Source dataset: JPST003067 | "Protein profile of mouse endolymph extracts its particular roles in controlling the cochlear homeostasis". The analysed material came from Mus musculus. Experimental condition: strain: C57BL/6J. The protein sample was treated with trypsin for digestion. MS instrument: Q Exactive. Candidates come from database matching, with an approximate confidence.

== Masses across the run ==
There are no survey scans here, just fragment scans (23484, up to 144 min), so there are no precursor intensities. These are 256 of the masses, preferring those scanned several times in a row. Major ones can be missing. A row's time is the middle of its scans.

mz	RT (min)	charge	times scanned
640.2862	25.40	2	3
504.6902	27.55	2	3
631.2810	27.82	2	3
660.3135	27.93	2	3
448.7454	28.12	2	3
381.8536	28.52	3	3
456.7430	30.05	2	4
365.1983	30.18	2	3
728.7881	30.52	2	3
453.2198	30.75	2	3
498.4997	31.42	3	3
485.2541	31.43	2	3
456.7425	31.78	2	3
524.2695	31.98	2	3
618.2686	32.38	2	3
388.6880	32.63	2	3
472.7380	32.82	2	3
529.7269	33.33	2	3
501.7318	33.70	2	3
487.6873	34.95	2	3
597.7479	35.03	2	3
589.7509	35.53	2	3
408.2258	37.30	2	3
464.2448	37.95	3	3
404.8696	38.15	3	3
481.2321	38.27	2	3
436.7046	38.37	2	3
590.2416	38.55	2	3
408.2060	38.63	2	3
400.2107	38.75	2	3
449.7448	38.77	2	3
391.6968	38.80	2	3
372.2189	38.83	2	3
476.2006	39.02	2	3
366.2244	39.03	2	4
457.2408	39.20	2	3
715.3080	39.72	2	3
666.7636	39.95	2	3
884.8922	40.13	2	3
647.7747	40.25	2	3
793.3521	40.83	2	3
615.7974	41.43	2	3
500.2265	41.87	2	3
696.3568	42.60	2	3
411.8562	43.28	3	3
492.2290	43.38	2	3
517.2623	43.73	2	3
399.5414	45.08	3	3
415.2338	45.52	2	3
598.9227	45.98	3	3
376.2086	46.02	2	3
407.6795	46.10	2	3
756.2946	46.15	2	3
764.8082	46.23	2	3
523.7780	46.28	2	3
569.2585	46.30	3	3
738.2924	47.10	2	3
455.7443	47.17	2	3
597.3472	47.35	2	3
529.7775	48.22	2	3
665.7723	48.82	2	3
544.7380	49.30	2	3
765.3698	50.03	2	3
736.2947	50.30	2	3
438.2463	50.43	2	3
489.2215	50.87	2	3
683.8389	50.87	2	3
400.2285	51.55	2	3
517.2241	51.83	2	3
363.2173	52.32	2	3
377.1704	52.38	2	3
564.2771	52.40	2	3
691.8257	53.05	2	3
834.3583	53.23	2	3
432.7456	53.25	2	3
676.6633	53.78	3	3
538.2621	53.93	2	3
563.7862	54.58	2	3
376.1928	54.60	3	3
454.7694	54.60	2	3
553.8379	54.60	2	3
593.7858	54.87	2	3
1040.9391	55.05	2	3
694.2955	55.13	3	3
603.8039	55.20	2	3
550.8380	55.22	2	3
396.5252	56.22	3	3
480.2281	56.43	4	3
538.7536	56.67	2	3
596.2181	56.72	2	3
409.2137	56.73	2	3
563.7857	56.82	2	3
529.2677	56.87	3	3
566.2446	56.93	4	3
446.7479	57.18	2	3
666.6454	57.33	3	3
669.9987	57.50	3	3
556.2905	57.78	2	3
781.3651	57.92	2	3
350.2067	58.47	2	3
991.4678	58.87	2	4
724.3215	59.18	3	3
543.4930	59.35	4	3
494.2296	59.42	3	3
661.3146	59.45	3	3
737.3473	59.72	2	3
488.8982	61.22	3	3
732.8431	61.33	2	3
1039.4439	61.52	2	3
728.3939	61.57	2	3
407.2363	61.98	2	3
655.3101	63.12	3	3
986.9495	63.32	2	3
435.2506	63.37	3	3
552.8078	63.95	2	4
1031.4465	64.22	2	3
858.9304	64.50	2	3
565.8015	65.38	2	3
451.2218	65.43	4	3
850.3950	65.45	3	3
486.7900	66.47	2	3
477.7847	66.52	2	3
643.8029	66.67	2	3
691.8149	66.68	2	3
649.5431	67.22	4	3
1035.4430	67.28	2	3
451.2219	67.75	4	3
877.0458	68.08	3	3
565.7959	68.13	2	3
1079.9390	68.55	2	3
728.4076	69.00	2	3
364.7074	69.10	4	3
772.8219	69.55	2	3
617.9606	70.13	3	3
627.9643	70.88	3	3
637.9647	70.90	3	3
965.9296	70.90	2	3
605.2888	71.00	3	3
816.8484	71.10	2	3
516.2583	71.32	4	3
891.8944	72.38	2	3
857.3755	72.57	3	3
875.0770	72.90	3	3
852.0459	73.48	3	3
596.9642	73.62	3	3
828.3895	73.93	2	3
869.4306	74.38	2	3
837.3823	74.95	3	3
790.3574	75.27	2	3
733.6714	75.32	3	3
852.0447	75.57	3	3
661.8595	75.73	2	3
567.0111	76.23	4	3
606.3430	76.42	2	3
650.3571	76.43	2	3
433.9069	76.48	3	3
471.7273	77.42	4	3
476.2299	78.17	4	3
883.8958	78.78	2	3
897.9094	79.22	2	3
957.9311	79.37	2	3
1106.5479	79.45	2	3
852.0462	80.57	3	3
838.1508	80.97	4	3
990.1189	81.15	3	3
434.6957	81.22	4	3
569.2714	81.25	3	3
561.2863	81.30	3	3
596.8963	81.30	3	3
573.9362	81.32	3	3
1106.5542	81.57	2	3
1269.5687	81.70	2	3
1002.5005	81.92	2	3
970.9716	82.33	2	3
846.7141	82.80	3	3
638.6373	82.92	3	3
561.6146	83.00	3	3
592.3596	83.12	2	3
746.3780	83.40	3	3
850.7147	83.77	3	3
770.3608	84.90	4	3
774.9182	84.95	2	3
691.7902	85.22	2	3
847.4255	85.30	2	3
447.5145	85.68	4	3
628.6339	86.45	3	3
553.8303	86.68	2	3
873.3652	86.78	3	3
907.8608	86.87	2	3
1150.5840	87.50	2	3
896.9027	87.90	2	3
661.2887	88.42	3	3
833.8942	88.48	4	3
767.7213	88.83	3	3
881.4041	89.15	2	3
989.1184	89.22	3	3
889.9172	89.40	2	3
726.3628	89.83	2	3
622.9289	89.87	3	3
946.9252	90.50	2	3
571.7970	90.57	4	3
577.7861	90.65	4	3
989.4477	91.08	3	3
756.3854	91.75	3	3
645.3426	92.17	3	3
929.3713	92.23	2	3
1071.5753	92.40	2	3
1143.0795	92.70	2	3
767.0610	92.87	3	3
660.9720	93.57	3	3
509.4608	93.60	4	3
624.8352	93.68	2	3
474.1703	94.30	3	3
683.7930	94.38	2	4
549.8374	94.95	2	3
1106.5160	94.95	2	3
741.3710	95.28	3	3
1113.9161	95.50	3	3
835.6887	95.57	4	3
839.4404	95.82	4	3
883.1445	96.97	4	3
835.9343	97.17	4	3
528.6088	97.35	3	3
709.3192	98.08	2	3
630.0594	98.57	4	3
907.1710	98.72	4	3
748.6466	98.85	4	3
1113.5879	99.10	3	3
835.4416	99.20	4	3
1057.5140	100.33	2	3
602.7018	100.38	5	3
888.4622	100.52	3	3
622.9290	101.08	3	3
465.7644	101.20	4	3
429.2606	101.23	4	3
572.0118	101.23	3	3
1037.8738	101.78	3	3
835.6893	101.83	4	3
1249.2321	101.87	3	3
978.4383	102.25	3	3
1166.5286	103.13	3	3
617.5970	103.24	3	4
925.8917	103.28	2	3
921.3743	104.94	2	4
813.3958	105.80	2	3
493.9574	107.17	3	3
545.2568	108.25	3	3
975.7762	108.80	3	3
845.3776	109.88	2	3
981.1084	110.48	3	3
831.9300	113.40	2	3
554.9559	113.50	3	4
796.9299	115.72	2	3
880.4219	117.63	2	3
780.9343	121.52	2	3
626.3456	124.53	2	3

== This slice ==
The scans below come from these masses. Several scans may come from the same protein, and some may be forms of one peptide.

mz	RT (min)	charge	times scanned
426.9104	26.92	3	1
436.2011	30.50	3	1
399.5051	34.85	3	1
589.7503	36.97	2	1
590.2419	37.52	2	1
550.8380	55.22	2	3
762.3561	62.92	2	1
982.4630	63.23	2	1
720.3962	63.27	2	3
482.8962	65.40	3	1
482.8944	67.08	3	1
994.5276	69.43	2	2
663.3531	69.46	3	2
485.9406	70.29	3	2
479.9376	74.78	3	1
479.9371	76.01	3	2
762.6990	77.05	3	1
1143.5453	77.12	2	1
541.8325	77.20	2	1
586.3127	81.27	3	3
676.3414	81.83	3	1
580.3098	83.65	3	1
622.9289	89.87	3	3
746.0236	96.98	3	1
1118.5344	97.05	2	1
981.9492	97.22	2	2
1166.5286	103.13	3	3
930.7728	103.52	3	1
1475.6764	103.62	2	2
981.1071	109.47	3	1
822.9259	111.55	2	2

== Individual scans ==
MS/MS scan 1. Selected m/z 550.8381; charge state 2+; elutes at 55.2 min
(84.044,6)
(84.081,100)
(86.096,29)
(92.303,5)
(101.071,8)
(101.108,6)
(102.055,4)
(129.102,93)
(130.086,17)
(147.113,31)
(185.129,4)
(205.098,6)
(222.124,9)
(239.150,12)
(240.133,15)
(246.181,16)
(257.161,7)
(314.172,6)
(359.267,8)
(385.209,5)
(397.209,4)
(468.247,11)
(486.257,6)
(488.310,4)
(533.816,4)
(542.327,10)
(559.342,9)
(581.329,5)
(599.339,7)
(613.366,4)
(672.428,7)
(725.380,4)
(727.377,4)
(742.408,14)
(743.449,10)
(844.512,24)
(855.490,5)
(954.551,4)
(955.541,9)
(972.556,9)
Best match: KQTALAELVK, near certain, 99%
Source protein: Albumin (Alb, P07724)
What each peak is: {"84.081": "imm(K-NH3)", "129.102": "y1-H2O", "147.113": "y1", "86.096": "imm(L/I)", "844.512": "y8", "130.086": "y1-NH3", "246.181": "y2", "240.133": "b2-NH3", "742.408": "b7", "239.150": "b2-H2O", "542.327": "b5", "559.342": "y5", "955.541": "y9-NH3", "101.071": "imm(Q)", "359.267": "y3", "672.428": "y6", "257.161": "b2", "84.044": "imm(E-H2O)", "101.108": "a1", "314.172": "int. LAE", "855.490": "b8", "385.209": "int. ALAE", "954.551": "b9", "102.055": "imm(E)", "725.380": "b7-NH3", "185.129": "int. AL", "488.310": "y4", "613.366": "b6"}

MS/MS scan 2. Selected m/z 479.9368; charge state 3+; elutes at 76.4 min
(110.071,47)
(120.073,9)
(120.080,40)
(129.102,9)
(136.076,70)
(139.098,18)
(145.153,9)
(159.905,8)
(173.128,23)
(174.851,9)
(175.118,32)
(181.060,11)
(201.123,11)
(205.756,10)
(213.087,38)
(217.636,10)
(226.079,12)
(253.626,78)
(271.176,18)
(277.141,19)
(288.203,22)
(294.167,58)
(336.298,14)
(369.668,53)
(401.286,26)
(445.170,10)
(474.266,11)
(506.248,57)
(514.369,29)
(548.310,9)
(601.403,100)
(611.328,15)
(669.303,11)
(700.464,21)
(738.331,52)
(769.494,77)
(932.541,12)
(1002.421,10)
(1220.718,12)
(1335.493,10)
Best match: RHPDYS(-18.01)VSLLLR, very likely, 90%
Source protein: Albumin (Alb, P07724)
What each peak is: {"601.403": "y5", "253.626": "b4++", "769.494": "y7", "136.076": "imm(Y)", "294.167": "b2", "506.248": "b4", "369.668": "b6++", "738.331": "b6", "110.071": "imm(H)", "213.087": "int. PD", "175.118": "y1", "514.369": "y4", "401.286": "y3", "173.128": "int. SL-CO", "288.203": "y2", "700.464": "y6", "277.141": "b2-NH3", "271.176": "y2-NH3", "932.541": "y8", "669.303": "b5", "474.266": "parent-NH3+++", "201.123": "int. SL", "445.170": "int. PDYS(-18.01)"}

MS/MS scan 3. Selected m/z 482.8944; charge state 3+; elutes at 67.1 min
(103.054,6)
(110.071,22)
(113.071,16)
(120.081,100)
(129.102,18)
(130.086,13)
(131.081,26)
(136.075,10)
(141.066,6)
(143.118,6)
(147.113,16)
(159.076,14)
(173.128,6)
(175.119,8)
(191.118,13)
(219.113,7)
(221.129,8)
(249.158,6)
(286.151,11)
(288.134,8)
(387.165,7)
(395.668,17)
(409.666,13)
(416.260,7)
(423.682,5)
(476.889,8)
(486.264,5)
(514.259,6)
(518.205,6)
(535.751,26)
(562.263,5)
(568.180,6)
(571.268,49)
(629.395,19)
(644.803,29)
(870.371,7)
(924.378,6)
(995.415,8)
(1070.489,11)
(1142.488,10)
Best match: GTFASLS(-18.01)ELHC(+57.02)DK, long shot, 20%; else GTFASLSE(-18.01)LHC(+57.02)DK, long shot, 10%; else anything else, likely, 70%
Source protein: Hemoglobin subunit beta-1 (Hbb-b1, P02088) (or a close relative), if the peptide is right
What each peak is (best match): {"120.081": "imm(F)", "571.268": "y10++", "644.803": "y11++", "535.751": "y9++", "131.081": "a2", "110.071": "imm(H)", "129.102": "y1-H2O", "147.113": "y1", "159.076": "b2", "130.086": "y1-NH3", "191.118": "int. FA-CO", "1070.489": "y9", "288.134": "b3-H2O", "476.889": "parent-H2O+++", "870.371": "y7", "219.113": "int. FA", "141.066": "b2-H2O", "562.263": "y10-H2O++"}

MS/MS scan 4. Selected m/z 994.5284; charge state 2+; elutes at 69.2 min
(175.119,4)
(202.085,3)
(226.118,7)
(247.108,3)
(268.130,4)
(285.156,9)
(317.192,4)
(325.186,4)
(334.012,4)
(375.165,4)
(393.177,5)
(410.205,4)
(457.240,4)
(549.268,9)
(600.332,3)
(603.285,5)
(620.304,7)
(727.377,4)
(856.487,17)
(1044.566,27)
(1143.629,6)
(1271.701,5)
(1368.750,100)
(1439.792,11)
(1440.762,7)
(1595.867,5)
Best match: YTQK(+27.99)APQVSTPTLVEAAR, very likely, 90%
Source protein: Albumin (Alb, P07724)
What each peak is: {"1368.750": "y13", "1044.566": "y10", "856.487": "y8", "1439.792": "y14", "549.268": "b4", "285.156": "int. QK(+27.99)", "620.304": "b5", "226.118": "int. PQ", "1143.629": "y11", "1595.867": "y15", "393.177": "b3", "1271.701": "y12", "603.285": "b5-NH3", "457.240": "int. TQK(+27.99)A", "317.192": "y3", "325.186": "int. K(+27.99)AP", "375.165": "b3-H2O", "175.119": "y1", "247.108": "b2-H2O"}

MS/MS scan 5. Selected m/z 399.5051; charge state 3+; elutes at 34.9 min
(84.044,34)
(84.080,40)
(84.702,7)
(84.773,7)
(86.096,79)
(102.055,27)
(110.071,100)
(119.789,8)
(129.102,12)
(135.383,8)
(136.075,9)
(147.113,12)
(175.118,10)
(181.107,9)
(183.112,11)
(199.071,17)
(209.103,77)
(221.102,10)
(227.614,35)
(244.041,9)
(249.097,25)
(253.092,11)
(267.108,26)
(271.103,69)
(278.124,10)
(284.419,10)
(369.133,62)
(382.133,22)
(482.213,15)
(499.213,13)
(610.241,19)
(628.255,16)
Best match: AHC(+57.02)LSEVEHD, near certain, 99%
Source protein: Albumin (Alb, P07724)
What each peak is: {"110.071": "imm(H)", "86.096": "imm(L/I)", "209.103": "b2", "271.103": "y2", "369.133": "b3", "84.044": "imm(E-H2O)", "102.055": "imm(E)", "267.108": "int. EH", "249.097": "int. EH-H2O", "382.133": "y3-H2O", "610.241": "y5-H2O", "628.255": "y5", "482.213": "b4", "499.213": "y4", "253.092": "y2-H2O", "181.107": "a2"}

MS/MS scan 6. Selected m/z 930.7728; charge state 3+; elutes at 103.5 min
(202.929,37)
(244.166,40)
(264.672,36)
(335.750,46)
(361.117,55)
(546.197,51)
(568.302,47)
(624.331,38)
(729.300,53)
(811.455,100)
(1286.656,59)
Best match: C(+57.02)AEANPPAC(+57.02)YGTVLAEFQPLVEEPK, toss-up, 60%; else anything else, toss-up, 40%
Source protein: Albumin (Alb, P07724), if the peptide is right
What each peak is: {"811.455": "y7", "1286.656": "y11", "361.117": "b3", "546.197": "b5", "244.166": "y2"}

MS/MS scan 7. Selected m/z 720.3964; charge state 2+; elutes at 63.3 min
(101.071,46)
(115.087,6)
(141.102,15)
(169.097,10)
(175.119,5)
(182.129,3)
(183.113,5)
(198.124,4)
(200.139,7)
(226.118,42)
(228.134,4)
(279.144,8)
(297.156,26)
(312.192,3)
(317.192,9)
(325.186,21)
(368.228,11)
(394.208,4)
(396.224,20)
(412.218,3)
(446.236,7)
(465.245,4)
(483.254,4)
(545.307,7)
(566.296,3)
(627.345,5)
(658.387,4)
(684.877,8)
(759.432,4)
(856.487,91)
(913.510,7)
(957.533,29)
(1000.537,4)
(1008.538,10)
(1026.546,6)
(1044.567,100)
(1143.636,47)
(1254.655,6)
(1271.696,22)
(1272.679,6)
Relative to scan 4, the neutral mass is about 548.26 Da lighter. Shared peaks include scan 4's y1, y3, y8, y10, y11 and y12.
Best match: APQVSTPTLVEAAR, near certain, 99%
Source protein: Albumin (Alb, P07724)
What each peak is: {"1044.567": "y10", "856.487": "y8", "1143.636": "y11", "101.071": "imm(Q)", "226.118": "int. PQ", "957.533": "y9", "297.156": "b3", "1271.696": "y12", "325.186": "int. PQV", "396.224": "b4", "141.102": "a2", "368.228": "a4", "169.097": "b2", "317.192": "y3", "279.144": "b3-H2O", "684.877": "y13++", "200.139": "int. QV-CO", "545.307": "y5", "446.236": "y4", "175.119": "y1", "627.345": "y12-H2O++", "658.387": "y6", "483.254": "b5", "198.124": "int. PQ-CO", "759.432": "y7", "228.134": "int. QV", "465.245": "b5-H2O", "566.296": "b6-H2O", "412.218": "int. PQVS", "312.192": "int. PTL"}

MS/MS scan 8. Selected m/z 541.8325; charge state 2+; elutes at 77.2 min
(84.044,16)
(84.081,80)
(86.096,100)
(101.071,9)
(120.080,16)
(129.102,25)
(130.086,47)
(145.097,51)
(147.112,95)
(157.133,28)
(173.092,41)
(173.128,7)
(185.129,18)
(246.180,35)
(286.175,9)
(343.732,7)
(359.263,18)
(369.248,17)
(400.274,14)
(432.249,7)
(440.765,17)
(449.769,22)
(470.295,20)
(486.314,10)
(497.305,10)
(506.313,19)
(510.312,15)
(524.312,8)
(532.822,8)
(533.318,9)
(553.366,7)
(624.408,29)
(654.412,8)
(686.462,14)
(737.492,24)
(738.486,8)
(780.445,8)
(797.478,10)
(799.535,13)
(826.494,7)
Relative to scan 1, the neutral mass is about 18.01 Da lighter. The peaks in common include that scan's y1, y2 and y3. Shifted by that mass: that scan's y4 to 470.295, y6 to 654.412, y8 to 826.494.
Best match: KQTALAE(-18.01)LVK, likely, 75%; else KQT(-18.01)ALAELVK, long shot, 10%; else anything else, long shot, 15%
Source protein: Albumin (Alb, P07724)
What each peak is (best match): {"86.096": "imm(L/I)", "147.112": "y1", "84.081": "imm(K-NH3)", "130.086": "y1-NH3", "246.180": "y2", "129.102": "y1-H2O", "470.295": "y4", "359.263": "y3", "84.044": "imm(Q-NH3)", "101.071": "imm(Q)", "533.318": "parent-NH3++", "286.175": "int. TAL", "524.312": "b5-H2O", "654.412": "y6", "532.822": "parent-H2O++", "826.494": "y8"}

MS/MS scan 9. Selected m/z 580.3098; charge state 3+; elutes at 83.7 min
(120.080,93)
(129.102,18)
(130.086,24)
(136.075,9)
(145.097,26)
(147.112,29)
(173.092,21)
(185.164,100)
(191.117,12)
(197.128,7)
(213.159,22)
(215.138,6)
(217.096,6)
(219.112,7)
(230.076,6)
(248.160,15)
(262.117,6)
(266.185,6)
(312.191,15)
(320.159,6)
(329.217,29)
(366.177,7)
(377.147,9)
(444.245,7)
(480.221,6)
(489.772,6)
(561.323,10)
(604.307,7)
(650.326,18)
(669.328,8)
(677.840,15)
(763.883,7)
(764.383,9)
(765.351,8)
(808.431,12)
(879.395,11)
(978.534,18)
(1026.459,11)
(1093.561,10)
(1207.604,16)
Best match: VITAFNDGLNHLDS(-18.01)LK, very likely, 85%; else anything else, long shot, 15%
Source protein: Hemoglobin subunit beta-1 (Hbb-b1, P02088) (or a close relative)
What each peak is: {"185.164": "a2", "120.080": "imm(F)", "329.217": "y3", "147.112": "y1", "145.097": "int. TA-CO", "130.086": "y1-NH3", "213.159": "b2", "173.092": "int. TA", "129.102": "y1-H2O", "978.534": "y9", "1207.604": "y11", "312.191": "y3-NH3", "677.840": "y12++", "808.431": "y7", "191.117": "int. AF-CO", "1093.561": "y10", "764.383": "y14++ M+1", "377.147": "int. FND", "669.328": "y12-NH3++", "366.177": "int. HLD", "444.245": "y4", "763.883": "y14++", "197.128": "int. IT-H2O", "219.112": "int. AF", "604.307": "y11++", "320.159": "int. TAF", "480.221": "int. NHLD", "262.117": "int. FN", "489.772": "y9++", "230.076": "int. ND", "215.138": "int. IT"}

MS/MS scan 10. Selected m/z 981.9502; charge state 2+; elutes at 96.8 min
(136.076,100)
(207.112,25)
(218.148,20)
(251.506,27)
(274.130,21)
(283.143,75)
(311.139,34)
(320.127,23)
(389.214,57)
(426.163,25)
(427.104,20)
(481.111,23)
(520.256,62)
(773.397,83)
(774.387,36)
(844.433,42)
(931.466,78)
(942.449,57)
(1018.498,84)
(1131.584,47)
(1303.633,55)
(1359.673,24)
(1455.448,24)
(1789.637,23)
Best match: YFDSFGDLSSAS(-18.01)AIMGNAK, very likely, 85%; else anything else, long shot, 15%
Source protein: Hemoglobin subunit beta-1 (Hbb-b1, P02088) (or a close relative)
What each peak is: {"136.076": "imm(Y)", "1018.498": "y11", "773.397": "y8", "931.466": "y10", "283.143": "a2", "520.256": "y5", "389.214": "y4", "1303.633": "y14", "1131.584": "y12", "844.433": "y9", "311.139": "b2", "426.163": "b3", "218.148": "y2"}

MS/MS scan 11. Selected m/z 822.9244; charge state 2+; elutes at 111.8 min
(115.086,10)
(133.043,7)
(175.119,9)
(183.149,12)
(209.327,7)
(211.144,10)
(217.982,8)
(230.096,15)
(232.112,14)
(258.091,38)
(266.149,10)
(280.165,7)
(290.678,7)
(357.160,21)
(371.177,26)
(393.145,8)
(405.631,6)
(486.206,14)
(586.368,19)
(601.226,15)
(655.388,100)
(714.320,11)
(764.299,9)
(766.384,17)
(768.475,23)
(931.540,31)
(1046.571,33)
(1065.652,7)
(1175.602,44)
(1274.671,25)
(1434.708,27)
Best match: LPC(+57.02)VEDYLS(-18.01)AILNR, very likely, 90%
Source protein: Albumin (Alb, P07724)
What each peak is: {"655.388": "y6", "1175.602": "y10", "258.091": "int. PC(+57.02)", "1046.571": "y9", "931.540": "y8", "1434.708": "y12", "371.177": "b3", "1274.671": "y11", "768.475": "y7", "357.160": "int. PC(+57.02)V", "586.368": "y5", "766.384": "y13++", "601.226": "int. PC(+57.02)VED", "230.096": "int. PC(+57.02)-CO", "486.206": "int. PC(+57.02)VE", "183.149": "a2", "714.320": "b6", "211.144": "b2", "764.299": "int. PC(+57.02)VEDY", "175.119": "y1", "133.043": "imm(C(cam))"}

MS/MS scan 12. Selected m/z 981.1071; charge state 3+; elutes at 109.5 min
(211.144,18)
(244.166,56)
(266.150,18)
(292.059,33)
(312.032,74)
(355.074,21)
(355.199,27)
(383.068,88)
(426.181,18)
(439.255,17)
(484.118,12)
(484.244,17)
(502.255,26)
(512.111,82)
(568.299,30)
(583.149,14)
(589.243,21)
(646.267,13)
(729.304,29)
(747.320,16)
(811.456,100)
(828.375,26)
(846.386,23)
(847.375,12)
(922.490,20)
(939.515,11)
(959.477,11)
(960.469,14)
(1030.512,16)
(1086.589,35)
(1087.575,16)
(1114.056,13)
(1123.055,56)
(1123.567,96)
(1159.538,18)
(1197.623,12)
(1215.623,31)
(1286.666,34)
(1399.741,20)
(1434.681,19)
Best match: C(+47.98)C(+57.02)AEANPPAC(+57.02)YGTVLAEFQPLVEEPK, very likely, 90%
Source protein: Albumin (Alb, P07724)
What each peak is: {"811.456": "y7", "1123.567": "y20++ M+1", "383.068": "b3", "512.111": "b4", "312.032": "b2", "1123.055": "y20++", "244.166": "y2", "1086.589": "y9", "1286.666": "y11", "1215.623": "y10", "568.299": "int. PLVEE", "355.199": "y3-H2O", "502.255": "y4", "355.074": "a3", "589.243": "int. PPAC(+57.02)Y", "1399.741": "y12", "922.490": "y8-NH3", "211.144": "int. PL", "266.150": "int. PPA", "426.181": "int. PPAC(+57.02)", "439.255": "int. PLVE", "484.244": "y4-H2O", "583.149": "b5", "1114.056": "y20-H2O++", "646.267": "int. PPAC(+57.02)YG", "1197.623": "y10-H2O", "484.118": "a4", "939.515": "y8"}

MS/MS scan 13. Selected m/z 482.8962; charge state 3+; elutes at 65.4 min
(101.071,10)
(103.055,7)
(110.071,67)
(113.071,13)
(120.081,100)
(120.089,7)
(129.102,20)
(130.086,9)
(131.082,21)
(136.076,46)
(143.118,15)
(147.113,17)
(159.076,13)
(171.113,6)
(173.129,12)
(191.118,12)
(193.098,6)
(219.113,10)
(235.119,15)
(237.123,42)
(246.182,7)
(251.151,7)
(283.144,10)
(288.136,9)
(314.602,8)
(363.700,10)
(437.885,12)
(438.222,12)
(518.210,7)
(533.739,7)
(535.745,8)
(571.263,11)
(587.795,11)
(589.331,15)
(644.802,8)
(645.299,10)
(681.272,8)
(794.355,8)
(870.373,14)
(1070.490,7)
Best match: GTFASLS(-18.01)ELHC(+57.02)DK, long shot, 20%; else GTFASLSE(-18.01)LHC(+57.02)DK, long shot, 10%; else GTFASLSELHC(+57.02)D(-18.01)K, long shot, 5%; else anything else, likely, 65%
Source protein: Hemoglobin subunit beta-1 (Hbb-b1, P02088) (or a close relative), if the peptide is right
What each peak is (best match): {"120.081": "imm(F)", "110.071": "imm(H)", "131.082": "a2", "129.102": "y1-H2O", "147.113": "y1", "870.373": "y7", "159.076": "b2", "191.118": "int. FA-CO", "571.263": "y10++", "219.113": "int. FA", "645.299": "y11++ M+1", "288.136": "b3-H2O", "130.086": "y1-NH3", "535.745": "y9++", "644.802": "y11++", "251.151": "int. LH", "1070.490": "y9"}

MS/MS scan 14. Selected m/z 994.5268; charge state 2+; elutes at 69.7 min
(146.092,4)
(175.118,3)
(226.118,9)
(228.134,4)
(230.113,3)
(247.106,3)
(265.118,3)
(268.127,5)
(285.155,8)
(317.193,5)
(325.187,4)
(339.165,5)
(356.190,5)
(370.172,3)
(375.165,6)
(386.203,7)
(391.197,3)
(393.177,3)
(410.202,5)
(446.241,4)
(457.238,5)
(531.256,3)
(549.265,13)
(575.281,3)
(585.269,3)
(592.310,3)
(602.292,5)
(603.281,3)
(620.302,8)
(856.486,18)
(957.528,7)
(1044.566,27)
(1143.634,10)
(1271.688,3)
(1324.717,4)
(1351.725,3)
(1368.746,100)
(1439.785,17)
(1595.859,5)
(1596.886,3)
Same precursor as scan 4. Recurring here: that scan's y3, y8, y10, y11, y12, y13, y14 and y15.
Best match: YTQK(+27.99)APQVSTPTLVEAAR, very likely, 90%
Source protein: Albumin (Alb, P07724)
What each peak is: {"1368.746": "y13", "1044.566": "y10", "856.486": "y8", "1439.785": "y14", "549.265": "b4", "1143.634": "y11", "226.118": "int. PQ", "285.155": "int. QK(+27.99)", "620.302": "b5", "957.528": "y9", "386.203": "int. TQK(+27.99)", "375.165": "b3-H2O", "356.190": "int. QK(+27.99)A", "317.193": "y3", "602.292": "b5-H2O", "1595.859": "y15", "457.238": "int. TQK(+27.99)A", "325.187": "int. K(+27.99)AP", "228.134": "int. K(+27.99)A", "1351.725": "y13-NH3", "603.281": "b5-NH3", "230.113": "int. TQ", "247.106": "b2-H2O", "1271.688": "y12", "175.118": "y1", "592.310": "a5", "393.177": "b3", "531.256": "b4-H2O", "265.118": "b2"}

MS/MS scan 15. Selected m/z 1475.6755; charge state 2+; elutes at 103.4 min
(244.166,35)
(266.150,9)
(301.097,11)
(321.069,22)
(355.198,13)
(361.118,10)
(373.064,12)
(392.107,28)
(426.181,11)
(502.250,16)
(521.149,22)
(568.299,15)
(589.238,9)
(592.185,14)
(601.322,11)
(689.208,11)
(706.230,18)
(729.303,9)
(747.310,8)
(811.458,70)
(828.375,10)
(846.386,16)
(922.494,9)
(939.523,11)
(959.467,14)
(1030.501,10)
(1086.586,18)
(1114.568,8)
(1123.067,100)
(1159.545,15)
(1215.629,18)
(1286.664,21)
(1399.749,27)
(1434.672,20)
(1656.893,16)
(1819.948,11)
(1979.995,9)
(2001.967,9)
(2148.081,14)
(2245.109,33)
Compared with scan 12, the neutral mass is about 9.04 Da heavier. Shared peaks include that scan's y4, y7, y8, y9, y10, y11, y12 and y20++. Shifted by that mass: that scan's b2 to 321.069, b3 to 392.107, b4 to 521.149, b5 to 592.185.
Best match: C(+57.02)C(+57.02)AEANPPAC(+57.02)YGTVLAEFQPLVEEPK, near certain, 99%
Source protein: Albumin (Alb, P07724)
What each peak is: {"1123.067": "y20++", "811.458": "y7", "244.166": "y2", "2245.109": "y20", "392.107": "b3", "1399.749": "y12", "521.149": "b4", "321.069": "b2", "1286.664": "y11", "706.230": "b6", "1086.586": "y9", "1215.629": "y10", "1656.893": "y15", "502.250": "y4", "568.299": "int. PLVEE", "592.185": "b5", "2148.081": "y19", "355.198": "y3-H2O", "426.181": "int. PPAC(+57.02)", "1819.948": "y16", "939.523": "y8", "689.208": "b6-NH3", "601.322": "y5", "361.118": "int. C(+57.02)AE", "922.494": "y8-NH3", "1979.995": "y17", "266.150": "int. PPA"}

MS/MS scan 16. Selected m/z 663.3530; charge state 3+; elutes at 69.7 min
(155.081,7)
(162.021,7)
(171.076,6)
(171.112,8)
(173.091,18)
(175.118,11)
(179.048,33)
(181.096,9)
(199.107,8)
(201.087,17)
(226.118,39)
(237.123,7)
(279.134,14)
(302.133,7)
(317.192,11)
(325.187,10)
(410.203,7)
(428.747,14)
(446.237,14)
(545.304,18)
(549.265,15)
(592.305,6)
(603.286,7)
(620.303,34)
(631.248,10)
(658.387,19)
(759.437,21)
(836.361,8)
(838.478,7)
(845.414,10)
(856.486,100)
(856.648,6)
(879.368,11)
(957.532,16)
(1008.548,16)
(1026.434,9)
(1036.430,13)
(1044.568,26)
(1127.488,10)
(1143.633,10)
The same neutral mass as scan 14, at another charge and at about the same time. Recurring here: that scan's b4, b5, y1, y3, y8, y9, y10 and y11.
Best match: YTQK(+27.99)APQVSTPTLVEAAR, very likely, 85%; else anything else, long shot, 15%
Source protein: Albumin (Alb, P07724)
What each peak is: {"856.486": "y8", "226.118": "int. PQ", "620.303": "b5", "1044.568": "y10", "759.437": "y7", "658.387": "y6", "545.304": "y5", "173.091": "int. EA-CO", "201.087": "int. EA", "957.532": "y9", "549.265": "b4", "428.747": "y8++", "446.237": "y4", "175.118": "y1", "317.192": "y3", "845.414": "b7", "1143.633": "y11", "325.187": "int. K(+27.99)AP", "181.096": "int. TP-H2O", "199.107": "int. TP", "171.112": "int. TP-CO", "838.478": "y8-H2O", "237.123": "a2", "592.305": "a5"}

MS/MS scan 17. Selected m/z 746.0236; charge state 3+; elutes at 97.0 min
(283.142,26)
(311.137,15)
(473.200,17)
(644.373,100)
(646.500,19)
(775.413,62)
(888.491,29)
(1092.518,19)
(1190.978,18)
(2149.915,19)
Best match: YFDSFGDLSSASAIMGNAK(+27.99)VK, long shot, 35%; else anything else, likely, 65%
Source protein: Hemoglobin subunit beta-1 (Hbb-b1, P02088) (or a close relative), if the peptide is right
What each peak is: {"644.373": "y6", "775.413": "y7", "888.491": "y8", "283.142": "a2", "311.137": "b2"}

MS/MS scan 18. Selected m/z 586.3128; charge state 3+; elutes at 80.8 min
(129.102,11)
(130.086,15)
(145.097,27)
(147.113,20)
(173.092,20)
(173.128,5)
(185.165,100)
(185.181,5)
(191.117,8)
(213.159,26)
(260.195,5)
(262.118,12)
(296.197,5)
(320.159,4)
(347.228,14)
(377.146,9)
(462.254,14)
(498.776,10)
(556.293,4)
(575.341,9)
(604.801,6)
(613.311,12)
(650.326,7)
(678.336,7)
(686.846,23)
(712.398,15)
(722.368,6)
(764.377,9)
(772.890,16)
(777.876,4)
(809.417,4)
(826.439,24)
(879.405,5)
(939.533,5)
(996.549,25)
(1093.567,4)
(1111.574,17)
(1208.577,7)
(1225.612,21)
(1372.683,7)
Against scan 9, this peptide measures about 18.01 Da heavier. Recurring here: scan 9's b2 and y1. Moved by the same mass, divided by the ion's charge: that scan's y3 to 347.228, y4 to 462.254, y7 to 826.439, y9 to 996.549, y9++ to 498.776.
Best match: VITAFNDGLNHLDSLK, near certain, 99%
Source protein: Hemoglobin subunit beta-1 (Hbb-b1, P02088) (or a close relative)
What each peak is: {"185.165": "a2", "145.097": "int. TA-CO", "213.159": "b2", "996.549": "y9", "826.439": "y7", "686.846": "y12++", "1225.612": "y11", "173.092": "int. TA", "147.113": "y1", "1111.574": "y10", "772.890": "y14++", "712.398": "y6", "130.086": "y1-NH3", "347.228": "y3", "462.254": "y4", "613.311": "y11++", "262.118": "int. FN", "129.102": "y1-H2O", "498.776": "y9++", "575.341": "y5", "764.377": "y14-NH3++", "377.146": "int. FND", "678.336": "y12-NH3++", "1208.577": "y11-NH3", "1372.683": "y12", "722.368": "y13++", "604.801": "y11-NH3++", "260.195": "y2", "296.197": "b3-H2O", "939.533": "y8", "556.293": "y10++", "320.159": "int. TAF", "1093.567": "y10-H2O", "809.417": "y7-NH3"}

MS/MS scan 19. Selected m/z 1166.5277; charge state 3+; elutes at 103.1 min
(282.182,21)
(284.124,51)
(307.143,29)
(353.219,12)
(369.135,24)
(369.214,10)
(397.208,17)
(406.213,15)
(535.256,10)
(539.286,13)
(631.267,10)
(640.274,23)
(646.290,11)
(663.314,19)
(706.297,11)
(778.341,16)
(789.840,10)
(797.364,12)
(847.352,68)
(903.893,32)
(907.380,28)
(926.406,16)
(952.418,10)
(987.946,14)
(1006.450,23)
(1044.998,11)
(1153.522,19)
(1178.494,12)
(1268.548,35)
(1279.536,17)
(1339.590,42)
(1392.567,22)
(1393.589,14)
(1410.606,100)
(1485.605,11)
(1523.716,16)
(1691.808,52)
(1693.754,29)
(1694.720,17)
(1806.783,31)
Best match: AHC(+57.02)LSEVEHDTMPADLPAIAADFVEDQEVC(+57.02)K, near certain, 99%
Source protein: Albumin (Alb, P07724)
What each peak is: {"847.352": "b15++", "1691.808": "y15", "284.124": "int. PAD", "1339.590": "y11", "1268.548": "y10", "903.893": "b16++", "1806.783": "b16", "307.143": "y2", "907.380": "y7", "369.135": "b3", "640.274": "b11++", "1006.450": "y8", "1392.567": "b12-H2O", "282.182": "int. LPA", "1153.522": "y9", "663.314": "y5", "397.208": "int. PADL", "1279.536": "b11", "926.406": "b8", "778.341": "y6", "1523.716": "y13", "406.213": "y3", "987.946": "b18++", "1393.589": "y12-NH3", "539.286": "int. PAIAAD", "353.219": "int. PAIA", "797.364": "b7", "1178.494": "b10", "646.290": "y5-NH3", "631.267": "b11-H2O++", "952.418": "b17++", "789.840": "b14++", "535.256": "y4"}

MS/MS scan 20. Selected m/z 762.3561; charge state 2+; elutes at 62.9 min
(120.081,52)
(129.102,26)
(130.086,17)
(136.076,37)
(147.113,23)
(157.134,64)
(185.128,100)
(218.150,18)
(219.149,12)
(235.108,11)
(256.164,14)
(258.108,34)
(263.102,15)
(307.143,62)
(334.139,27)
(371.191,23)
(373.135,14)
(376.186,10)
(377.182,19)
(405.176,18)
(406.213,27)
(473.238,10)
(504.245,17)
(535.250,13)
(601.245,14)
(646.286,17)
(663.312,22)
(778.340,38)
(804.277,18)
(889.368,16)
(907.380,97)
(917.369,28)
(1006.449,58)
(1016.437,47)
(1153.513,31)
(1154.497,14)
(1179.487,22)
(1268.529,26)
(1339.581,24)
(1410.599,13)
Compared with scan 19, the neutral mass is about 1973.86 Da lighter. The peaks in common include scan 19's y4, y5, y6, y7, y8, y9, y10 and y11.
Best match: IAADFVEDQEVC(+57.02)K, near certain, 99%
Source protein: Albumin (Alb, P07724)
What each peak is: {"185.128": "b2", "907.380": "y7", "157.134": "a2", "307.143": "y2", "1006.449": "y8", "120.081": "imm(F)", "778.340": "y6", "258.108": "int. QE", "1153.513": "y9", "334.139": "int. ADF", "406.213": "y3", "1268.529": "y10", "129.102": "y1-H2O", "1339.581": "y11", "371.191": "b4", "147.113": "y1", "663.312": "y5", "405.176": "int. AADF", "646.286": "y5-NH3", "130.086": "y1-NH3", "889.368": "y7-H2O", "263.102": "int. DF", "256.164": "b3", "373.135": "int. EDQ", "535.250": "y4", "1410.599": "y12", "235.108": "int. DF-CO", "376.186": "int. FVE"}

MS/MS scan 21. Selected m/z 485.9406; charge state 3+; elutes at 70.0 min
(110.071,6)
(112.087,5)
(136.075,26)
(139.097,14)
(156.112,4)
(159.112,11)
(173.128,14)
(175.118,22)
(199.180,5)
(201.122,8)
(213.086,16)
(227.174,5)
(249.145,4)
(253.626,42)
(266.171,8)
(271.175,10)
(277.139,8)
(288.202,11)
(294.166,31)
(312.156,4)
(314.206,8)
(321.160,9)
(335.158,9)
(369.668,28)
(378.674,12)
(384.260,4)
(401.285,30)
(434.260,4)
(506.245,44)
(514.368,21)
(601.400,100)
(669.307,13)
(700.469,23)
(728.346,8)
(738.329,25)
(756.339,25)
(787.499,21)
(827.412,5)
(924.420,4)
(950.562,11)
Against scan 2, the neutral mass is about 18.01 Da heavier. Recurring here: that scan's b4++, b5, y1, y2, y3, y4, y5 and y6. Moved by the same mass, divided by the ion's charge: scan 2's b6 to 756.339, b6++ to 378.674, y7 to 787.499, y8 to 950.562.
Best match: RHPDYSVSLLLR, near certain, 99%
Source protein: Albumin (Alb, P07724)
What each peak is: {"601.400": "y5", "506.245": "b4", "253.626": "b4++", "294.166": "b2", "401.285": "y3", "369.668": "b6-H2O++", "136.075": "imm(Y)", "756.339": "b6", "738.329": "b6-H2O", "700.469": "y6", "175.118": "y1", "787.499": "y7", "514.368": "y4", "213.086": "int. PD", "173.128": "int. SL-CO", "669.307": "b5", "378.674": "b6++", "288.202": "y2", "950.562": "y8", "271.175": "y2-NH3", "335.158": "b5++", "266.171": "a2", "201.122": "int. SL", "277.139": "b2-NH3", "314.206": "int. SLL", "728.346": "a6", "110.071": "imm(H)", "199.180": "int. LL-CO", "112.087": "imm(R-NH3)", "227.174": "int. LL", "384.260": "y3-NH3", "924.420": "b8-H2O"}

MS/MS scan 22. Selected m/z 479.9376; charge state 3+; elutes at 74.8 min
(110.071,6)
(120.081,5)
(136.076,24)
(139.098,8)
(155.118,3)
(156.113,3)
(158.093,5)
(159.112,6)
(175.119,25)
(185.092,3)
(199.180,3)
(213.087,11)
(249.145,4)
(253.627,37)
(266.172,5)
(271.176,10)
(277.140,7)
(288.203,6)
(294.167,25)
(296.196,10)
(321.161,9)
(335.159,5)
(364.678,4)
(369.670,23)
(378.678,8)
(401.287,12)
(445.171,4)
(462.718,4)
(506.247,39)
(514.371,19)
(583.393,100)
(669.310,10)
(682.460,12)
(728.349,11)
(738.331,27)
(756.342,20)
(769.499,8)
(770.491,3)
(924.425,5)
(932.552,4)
Same precursor as scan 2, but 2 min earlier. A modification may sit on another residue here, which would move the fragments between the two sites. Shared peaks include scan 2's b4++, b5, y1, y2, y3, y4, y7 and y8.
Best match: RHPDYSVS(-18.01)LLLR, very likely, 90%
Source protein: Albumin (Alb, P07724)
What each peak is: {"583.393": "y5", "506.247": "b4", "253.627": "b4++", "738.331": "b6-H2O", "294.167": "b2", "175.119": "y1", "136.076": "imm(Y)", "369.670": "b6-H2O++", "756.342": "b6", "514.371": "y4", "401.287": "y3", "682.460": "y6", "213.087": "int. PD", "728.349": "a6", "271.176": "y2-NH3", "296.196": "int. S(-18.01)LL", "669.310": "b5", "378.678": "b6++", "769.499": "y7", "277.140": "b2-NH3", "288.203": "y2", "110.071": "imm(H)", "335.159": "b5++", "266.172": "a2", "158.093": "y1-NH3", "924.425": "b8", "932.552": "y8", "462.718": "b8++", "185.092": "int. PD-CO"}

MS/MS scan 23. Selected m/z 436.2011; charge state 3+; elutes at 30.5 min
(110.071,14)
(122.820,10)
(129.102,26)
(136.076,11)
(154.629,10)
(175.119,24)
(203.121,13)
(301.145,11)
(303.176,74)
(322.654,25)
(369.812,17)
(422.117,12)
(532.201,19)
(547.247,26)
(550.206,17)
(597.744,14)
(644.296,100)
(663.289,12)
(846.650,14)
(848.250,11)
Best match: KC(+57.02)C(+57.02)TLPEDQR, near certain, 99%
Source protein: Albumin (Alb, P07724)
What each peak is: {"644.296": "y5", "303.176": "y2", "547.247": "y4", "322.654": "y5++", "175.119": "y1", "532.201": "b4-H2O", "550.206": "b4", "663.289": "b5", "422.117": "int. C(+57.02)C(+57.02)T"}

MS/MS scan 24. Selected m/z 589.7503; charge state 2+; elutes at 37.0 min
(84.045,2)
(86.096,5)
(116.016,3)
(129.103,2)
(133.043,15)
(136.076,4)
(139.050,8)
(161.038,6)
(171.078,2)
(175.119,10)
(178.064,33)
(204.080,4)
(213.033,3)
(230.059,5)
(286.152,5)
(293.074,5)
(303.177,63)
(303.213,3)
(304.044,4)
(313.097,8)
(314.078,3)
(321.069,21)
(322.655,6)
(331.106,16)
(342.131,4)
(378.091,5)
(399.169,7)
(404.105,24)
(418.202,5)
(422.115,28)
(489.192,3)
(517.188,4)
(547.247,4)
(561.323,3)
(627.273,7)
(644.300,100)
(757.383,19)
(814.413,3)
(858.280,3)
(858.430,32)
Relative to scan 23, the neutral mass is about 128.10 Da lighter. Recurring here: scan 23's y1, y2, y4, y5 and y5++. Moved by the same mass: that scan's b4 to 422.115 (b3 here).
Best match: C(+57.02)C(+57.02)TLPEDQR, near certain, 99%
Source protein: Albumin (Alb, P07724)
What each peak is: {"644.300": "y5", "303.177": "y2", "858.430": "y7", "422.115": "b3", "404.105": "b3-H2O", "321.069": "b2", "757.383": "y6", "133.043": "a1", "175.119": "y1", "627.273": "y5-NH3", "322.655": "y5++", "86.096": "imm(L/I)", "418.202": "y3", "286.152": "y2-NH3", "293.074": "a2", "547.247": "y4", "342.131": "int. PED", "517.188": "b4-H2O", "84.045": "imm(E-H2O)"}

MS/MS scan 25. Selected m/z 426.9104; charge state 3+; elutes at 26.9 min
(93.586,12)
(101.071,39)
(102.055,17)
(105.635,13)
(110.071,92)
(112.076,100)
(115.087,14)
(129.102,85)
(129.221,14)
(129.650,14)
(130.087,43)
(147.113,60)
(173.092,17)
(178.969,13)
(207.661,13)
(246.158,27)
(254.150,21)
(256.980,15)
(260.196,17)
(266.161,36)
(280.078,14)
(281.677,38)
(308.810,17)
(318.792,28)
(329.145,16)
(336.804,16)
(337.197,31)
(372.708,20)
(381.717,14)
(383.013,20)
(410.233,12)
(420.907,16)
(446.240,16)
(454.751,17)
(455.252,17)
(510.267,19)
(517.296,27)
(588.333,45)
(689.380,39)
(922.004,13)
Best match: HKPK(+27.99)ATAEQLK, very likely, 85%; else anything else, long shot, 15%
Source protein: Albumin (Alb, P07724)
What each peak is: {"110.071": "imm(H)", "129.102": "y1-H2O", "147.113": "y1", "588.333": "y5", "130.087": "y1-NH3", "101.071": "imm(Q)", "689.380": "y6", "266.161": "b2", "337.197": "b6-H2O++", "517.296": "y4", "254.150": "int. PK(+27.99)", "372.708": "b7-H2O++", "510.267": "b9++", "173.092": "int. AT", "260.196": "y2", "102.055": "imm(E)", "446.240": "b8++", "420.907": "parent-H2O+++", "329.145": "int. AEQ", "381.717": "b7++"}

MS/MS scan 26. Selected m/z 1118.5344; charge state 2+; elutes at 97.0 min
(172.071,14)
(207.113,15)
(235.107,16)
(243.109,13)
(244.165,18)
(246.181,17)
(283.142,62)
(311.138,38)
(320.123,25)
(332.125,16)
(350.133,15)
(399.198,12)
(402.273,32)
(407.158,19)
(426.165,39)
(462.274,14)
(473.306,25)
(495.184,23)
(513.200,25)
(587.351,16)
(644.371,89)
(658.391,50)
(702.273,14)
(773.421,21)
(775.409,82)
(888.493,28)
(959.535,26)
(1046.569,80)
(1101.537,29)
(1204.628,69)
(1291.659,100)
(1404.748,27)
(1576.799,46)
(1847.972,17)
Compared with scan 10, the neutral mass is about 273.17 Da heavier. Recurring here: scan 10's b2 and b3. Moved by the same mass: scan 10's y8 to 1046.569 (y10 here), y10 to 1204.628 (y12 here), y11 to 1291.659 (y13 here), y12 to 1404.748 (y14 here), y14 to 1576.799 (y16 here).
Best match: YFDSFGDLSSASAIMGNAK(+27.99)VK, very likely, 90%
Source protein: Hemoglobin subunit beta-1 (Hbb-b1, P02088) (or a close relative)
What each peak is: {"1291.659": "y13", "644.371": "y6", "775.409": "y7", "1046.569": "y10", "1204.628": "y12", "283.142": "a2", "1576.799": "y16", "426.165": "b3", "311.138": "b2", "402.273": "y3", "888.493": "y8", "1404.748": "y14", "959.535": "y9", "320.123": "int. FGD", "513.200": "b4", "473.306": "y4", "495.184": "b4-H2O", "407.158": "int. DSFG", "246.181": "y2", "235.107": "int. SF", "587.351": "y5", "332.125": "int. FDS-H2O", "207.113": "int. SF-CO", "350.133": "int. FDS", "172.071": "int. GN", "243.109": "int. GNA", "399.198": "int. GNAK(+27.99)"}

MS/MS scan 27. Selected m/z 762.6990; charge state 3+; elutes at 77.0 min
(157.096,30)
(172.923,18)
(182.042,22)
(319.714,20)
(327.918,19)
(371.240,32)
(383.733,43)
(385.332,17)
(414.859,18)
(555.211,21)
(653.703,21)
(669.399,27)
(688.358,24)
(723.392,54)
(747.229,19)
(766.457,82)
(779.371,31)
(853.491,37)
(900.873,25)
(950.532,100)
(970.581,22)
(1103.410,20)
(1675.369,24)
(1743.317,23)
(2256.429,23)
Best match: AAFEWNEEGAGSSPSPGLQPVR, toss-up, 60%; else anything else, toss-up, 40%
Source protein: Pigment epithelium-derived factor (Serpinf1, P97298), if the peptide is right
What each peak is: {"950.532": "y9", "766.457": "y7", "383.733": "y7++", "853.491": "y8", "371.240": "y3", "669.399": "y6"}

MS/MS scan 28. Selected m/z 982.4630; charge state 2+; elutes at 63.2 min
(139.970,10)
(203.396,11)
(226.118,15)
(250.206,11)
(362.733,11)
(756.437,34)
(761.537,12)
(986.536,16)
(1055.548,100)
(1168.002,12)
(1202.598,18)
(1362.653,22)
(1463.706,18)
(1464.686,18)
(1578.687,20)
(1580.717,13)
Best match: AADKDTC(+57.02)FS(-18.01)TEGPNLVTR, long shot, 35%; else anything else, likely, 65%
Source protein: Albumin (Alb, P07724), if the peptide is right
What each peak is: {"1055.548": "y10", "756.437": "y7", "1362.653": "y12", "1202.598": "y11", "1463.706": "y13", "986.536": "y9"}

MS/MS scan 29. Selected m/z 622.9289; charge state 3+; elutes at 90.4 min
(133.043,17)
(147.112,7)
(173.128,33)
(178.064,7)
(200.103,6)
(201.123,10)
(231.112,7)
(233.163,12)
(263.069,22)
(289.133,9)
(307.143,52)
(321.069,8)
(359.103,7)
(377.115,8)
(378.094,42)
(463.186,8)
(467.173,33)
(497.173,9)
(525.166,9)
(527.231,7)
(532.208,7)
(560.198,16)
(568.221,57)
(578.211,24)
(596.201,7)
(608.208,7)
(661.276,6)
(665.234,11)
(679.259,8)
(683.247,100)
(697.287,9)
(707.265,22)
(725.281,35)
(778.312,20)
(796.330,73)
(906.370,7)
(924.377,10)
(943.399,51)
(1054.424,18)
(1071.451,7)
Best match: TVM(+15.99)DDFAQFLDTC(+57.02)C(+57.02)K, near certain, 99%
Source protein: Albumin (Alb, P07724)
What each peak is: {"683.247": "y5", "568.221": "y4", "307.143": "y2", "943.399": "y7", "378.094": "int. M(+15.99)DD", "725.281": "b6", "173.128": "a2", "467.173": "y3", "578.211": "b5", "263.069": "int. M(+15.99)D", "707.265": "b6-H2O", "778.312": "b7-H2O", "1054.424": "b9-NH3", "133.043": "imm(C(cam))", "560.198": "b5-H2O", "665.234": "y5-H2O", "201.123": "b2", "924.377": "b8", "697.287": "a6", "525.166": "int. M(+15.99)DDF", "289.133": "y2-H2O", "321.069": "int. C(+57.02)C(+57.02)", "377.115": "int. DTC(+57.02)", "463.186": "b4", "359.103": "int. DTC(+57.02)-H2O", "147.112": "y1", "527.231": "y8-H2O++", "906.370": "b8-H2O", "1071.451": "b9", "200.103": "int. AQ"}

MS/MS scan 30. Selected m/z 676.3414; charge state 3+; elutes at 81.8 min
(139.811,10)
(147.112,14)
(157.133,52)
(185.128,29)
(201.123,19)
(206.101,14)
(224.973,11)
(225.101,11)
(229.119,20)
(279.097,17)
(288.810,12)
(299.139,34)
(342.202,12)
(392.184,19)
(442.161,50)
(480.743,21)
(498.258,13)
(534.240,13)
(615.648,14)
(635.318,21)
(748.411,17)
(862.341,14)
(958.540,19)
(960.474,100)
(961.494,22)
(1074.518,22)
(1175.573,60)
Best match: ALYYDLITNPDIHSTYK, near certain, 99%
Source protein: Pigment epithelium-derived factor (Serpinf1, P97298)
What each peak is: {"960.474": "y8", "1175.573": "y10", "157.133": "a2", "442.161": "int. YYD", "185.128": "b2", "1074.518": "y9", "480.743": "y8++", "635.318": "y5", "229.119": "int. DL", "201.123": "int. DL-CO", "392.184": "int. YDL", "279.097": "int. YD", "748.411": "y6", "147.112": "y1", "498.258": "y4", "342.202": "int. DLI"}

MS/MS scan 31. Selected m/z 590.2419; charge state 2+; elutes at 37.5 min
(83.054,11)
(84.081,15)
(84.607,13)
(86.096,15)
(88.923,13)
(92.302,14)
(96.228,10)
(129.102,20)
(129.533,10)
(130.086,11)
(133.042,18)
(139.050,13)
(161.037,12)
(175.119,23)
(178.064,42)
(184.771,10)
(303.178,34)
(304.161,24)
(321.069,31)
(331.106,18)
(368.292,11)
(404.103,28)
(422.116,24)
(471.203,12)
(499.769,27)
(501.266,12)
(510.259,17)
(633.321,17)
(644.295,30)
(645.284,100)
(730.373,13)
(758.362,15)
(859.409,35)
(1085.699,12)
Relative to scan 24, the neutral mass is about 0.98 Da heavier. The peaks in common include scan 24's b2, b3 and y1. Moved by the same mass: that scan's y2 to 304.161, y5 to 645.284, y6 to 758.362, y7 to 859.409.
Best match: C(+57.02)C(+57.02)TLPEDQ(+0.98)R, very likely, 95%
Source protein: Albumin (Alb, P07724)
What each peak is: {"645.284": "y5", "859.409": "y7", "321.069": "b2", "404.103": "b3-H2O", "422.116": "b3", "304.161": "y2", "175.119": "y1", "133.042": "a1", "86.096": "imm(L/I)", "758.362": "y6"}

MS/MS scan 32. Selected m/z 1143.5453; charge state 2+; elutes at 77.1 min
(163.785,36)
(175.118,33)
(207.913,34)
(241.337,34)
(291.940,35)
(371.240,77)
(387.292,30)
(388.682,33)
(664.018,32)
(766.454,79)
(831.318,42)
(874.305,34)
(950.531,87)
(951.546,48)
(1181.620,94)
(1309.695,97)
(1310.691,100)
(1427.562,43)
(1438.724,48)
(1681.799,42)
Best match: AAFEWNEEGAGSSPSPGLQPVR, very likely, 90%
Source protein: Pigment epithelium-derived factor (Serpinf1, P97298)
What each peak is: {"1310.691": "y14 M+1", "1309.695": "y14", "1181.620": "y12", "950.531": "y9", "766.454": "y7", "371.240": "y3", "1438.724": "y15", "831.318": "b7-NH3", "1681.799": "y17", "175.118": "y1"}

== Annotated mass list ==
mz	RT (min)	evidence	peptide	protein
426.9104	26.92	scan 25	HKPK(+27.99)ATAEQLK	Alb
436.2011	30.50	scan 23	KC(+57.02)C(+57.02)TLPEDQR	Alb
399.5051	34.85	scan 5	AHC(+57.02)LSEVEHD	Alb
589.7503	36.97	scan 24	C(+57.02)C(+57.02)TLPEDQR	Alb
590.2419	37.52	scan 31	C(+57.02)C(+57.02)TLPEDQ(+0.98)R	Alb
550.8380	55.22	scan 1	KQTALAELVK	Alb
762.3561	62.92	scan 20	IAADFVEDQEVC(+57.02)K	Alb
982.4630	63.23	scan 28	AADKDTC(+57.02)FS(-18.01)TEGPNLVTR (only a guess)	Alb, if the peptide is right
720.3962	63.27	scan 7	APQVSTPTLVEAAR	Alb
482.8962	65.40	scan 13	GTFASLS(-18.01)ELHC(+57.02)DK (only a guess)	Hbb-b1 (or a close relative), if the peptide is right
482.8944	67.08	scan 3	GTFASLS(-18.01)ELHC(+57.02)DK (only a guess)	Hbb-b1 (or a close relative), if the peptide is right
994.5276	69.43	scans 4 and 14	YTQK(+27.99)APQVSTPTLVEAAR	Alb
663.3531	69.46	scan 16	YTQK(+27.99)APQVSTPTLVEAAR	Alb
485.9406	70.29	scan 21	RHPDYSVSLLLR	Alb
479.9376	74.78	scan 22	RHPDYSVS(-18.01)LLLR	Alb
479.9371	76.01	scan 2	RHPDYS(-18.01)VSLLLR	Alb
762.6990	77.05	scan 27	AAFEWNEEGAGSSPSPGLQPVR (uncertain)	Serpinf1, if the peptide is right
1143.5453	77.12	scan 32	AAFEWNEEGAGSSPSPGLQPVR	Serpinf1
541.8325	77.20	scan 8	KQTALAE(-18.01)LVK (site uncertain)	Alb
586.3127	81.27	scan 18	VITAFNDGLNHLDSLK	Hbb-b1 (or a close relative)
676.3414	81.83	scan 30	ALYYDLITNPDIHSTYK	Serpinf1
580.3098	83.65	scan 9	VITAFNDGLNHLDS(-18.01)LK	Hbb-b1 (or a close relative)
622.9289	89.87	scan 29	TVM(+15.99)DDFAQFLDTC(+57.02)C(+57.02)K	Alb
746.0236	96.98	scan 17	YFDSFGDLSSASAIMGNAK(+27.99)VK (only a guess)	Hbb-b1 (or a close relative), if the peptide is right
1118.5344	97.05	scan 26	YFDSFGDLSSASAIMGNAK(+27.99)VK	Hbb-b1 (or a close relative)
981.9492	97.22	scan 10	YFDSFGDLSSAS(-18.01)AIMGNAK	Hbb-b1 (or a close relative)
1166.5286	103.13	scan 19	AHC(+57.02)LSEVEHDTMPADLPAIAADFVEDQEVC(+57.02)K	Alb
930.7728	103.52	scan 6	C(+57.02)AEANPPAC(+57.02)YGTVLAEFQPLVEEPK (uncertain)	Alb, if the peptide is right
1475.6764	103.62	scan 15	C(+57.02)C(+57.02)AEANPPAC(+57.02)YGTVLAEFQPLVEEPK	Alb
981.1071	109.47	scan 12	C(+47.98)C(+57.02)AEANPPAC(+57.02)YGTVLAEFQPLVEEPK	Alb
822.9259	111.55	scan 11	LPC(+57.02)VEDYLS(-18.01)AILNR	Alb

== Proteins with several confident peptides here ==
- Scans 1, 2, 4, 5, 7, 8, 11, 12, 14, 15, 16, 19, 20, 21, 22, 23, 24, 25, 29 and 31: 13 peptides of Albumin (Alb, P07724). These scans cover residues 311-341, 361-372, 384-409, 435-452, 460-483 and 549-584 of its 608 residues. Scans 6 and 28 may belong here too.
- Scans 9, 10, 18 and 26: 3 peptides of Hemoglobin subunit beta-1 (Hbb-b1, P02088). These scans cover residues 42-62 and 68-83 of its 147 residues. Scans 3, 13 and 17 may belong here too.
- Scans 30 and 32: 2 peptides of Pigment epithelium-derived factor (Serpinf1, P97298). These scans cover residues 106-122 and 359-380 of its 417 residues. Scan 27 may belong here too.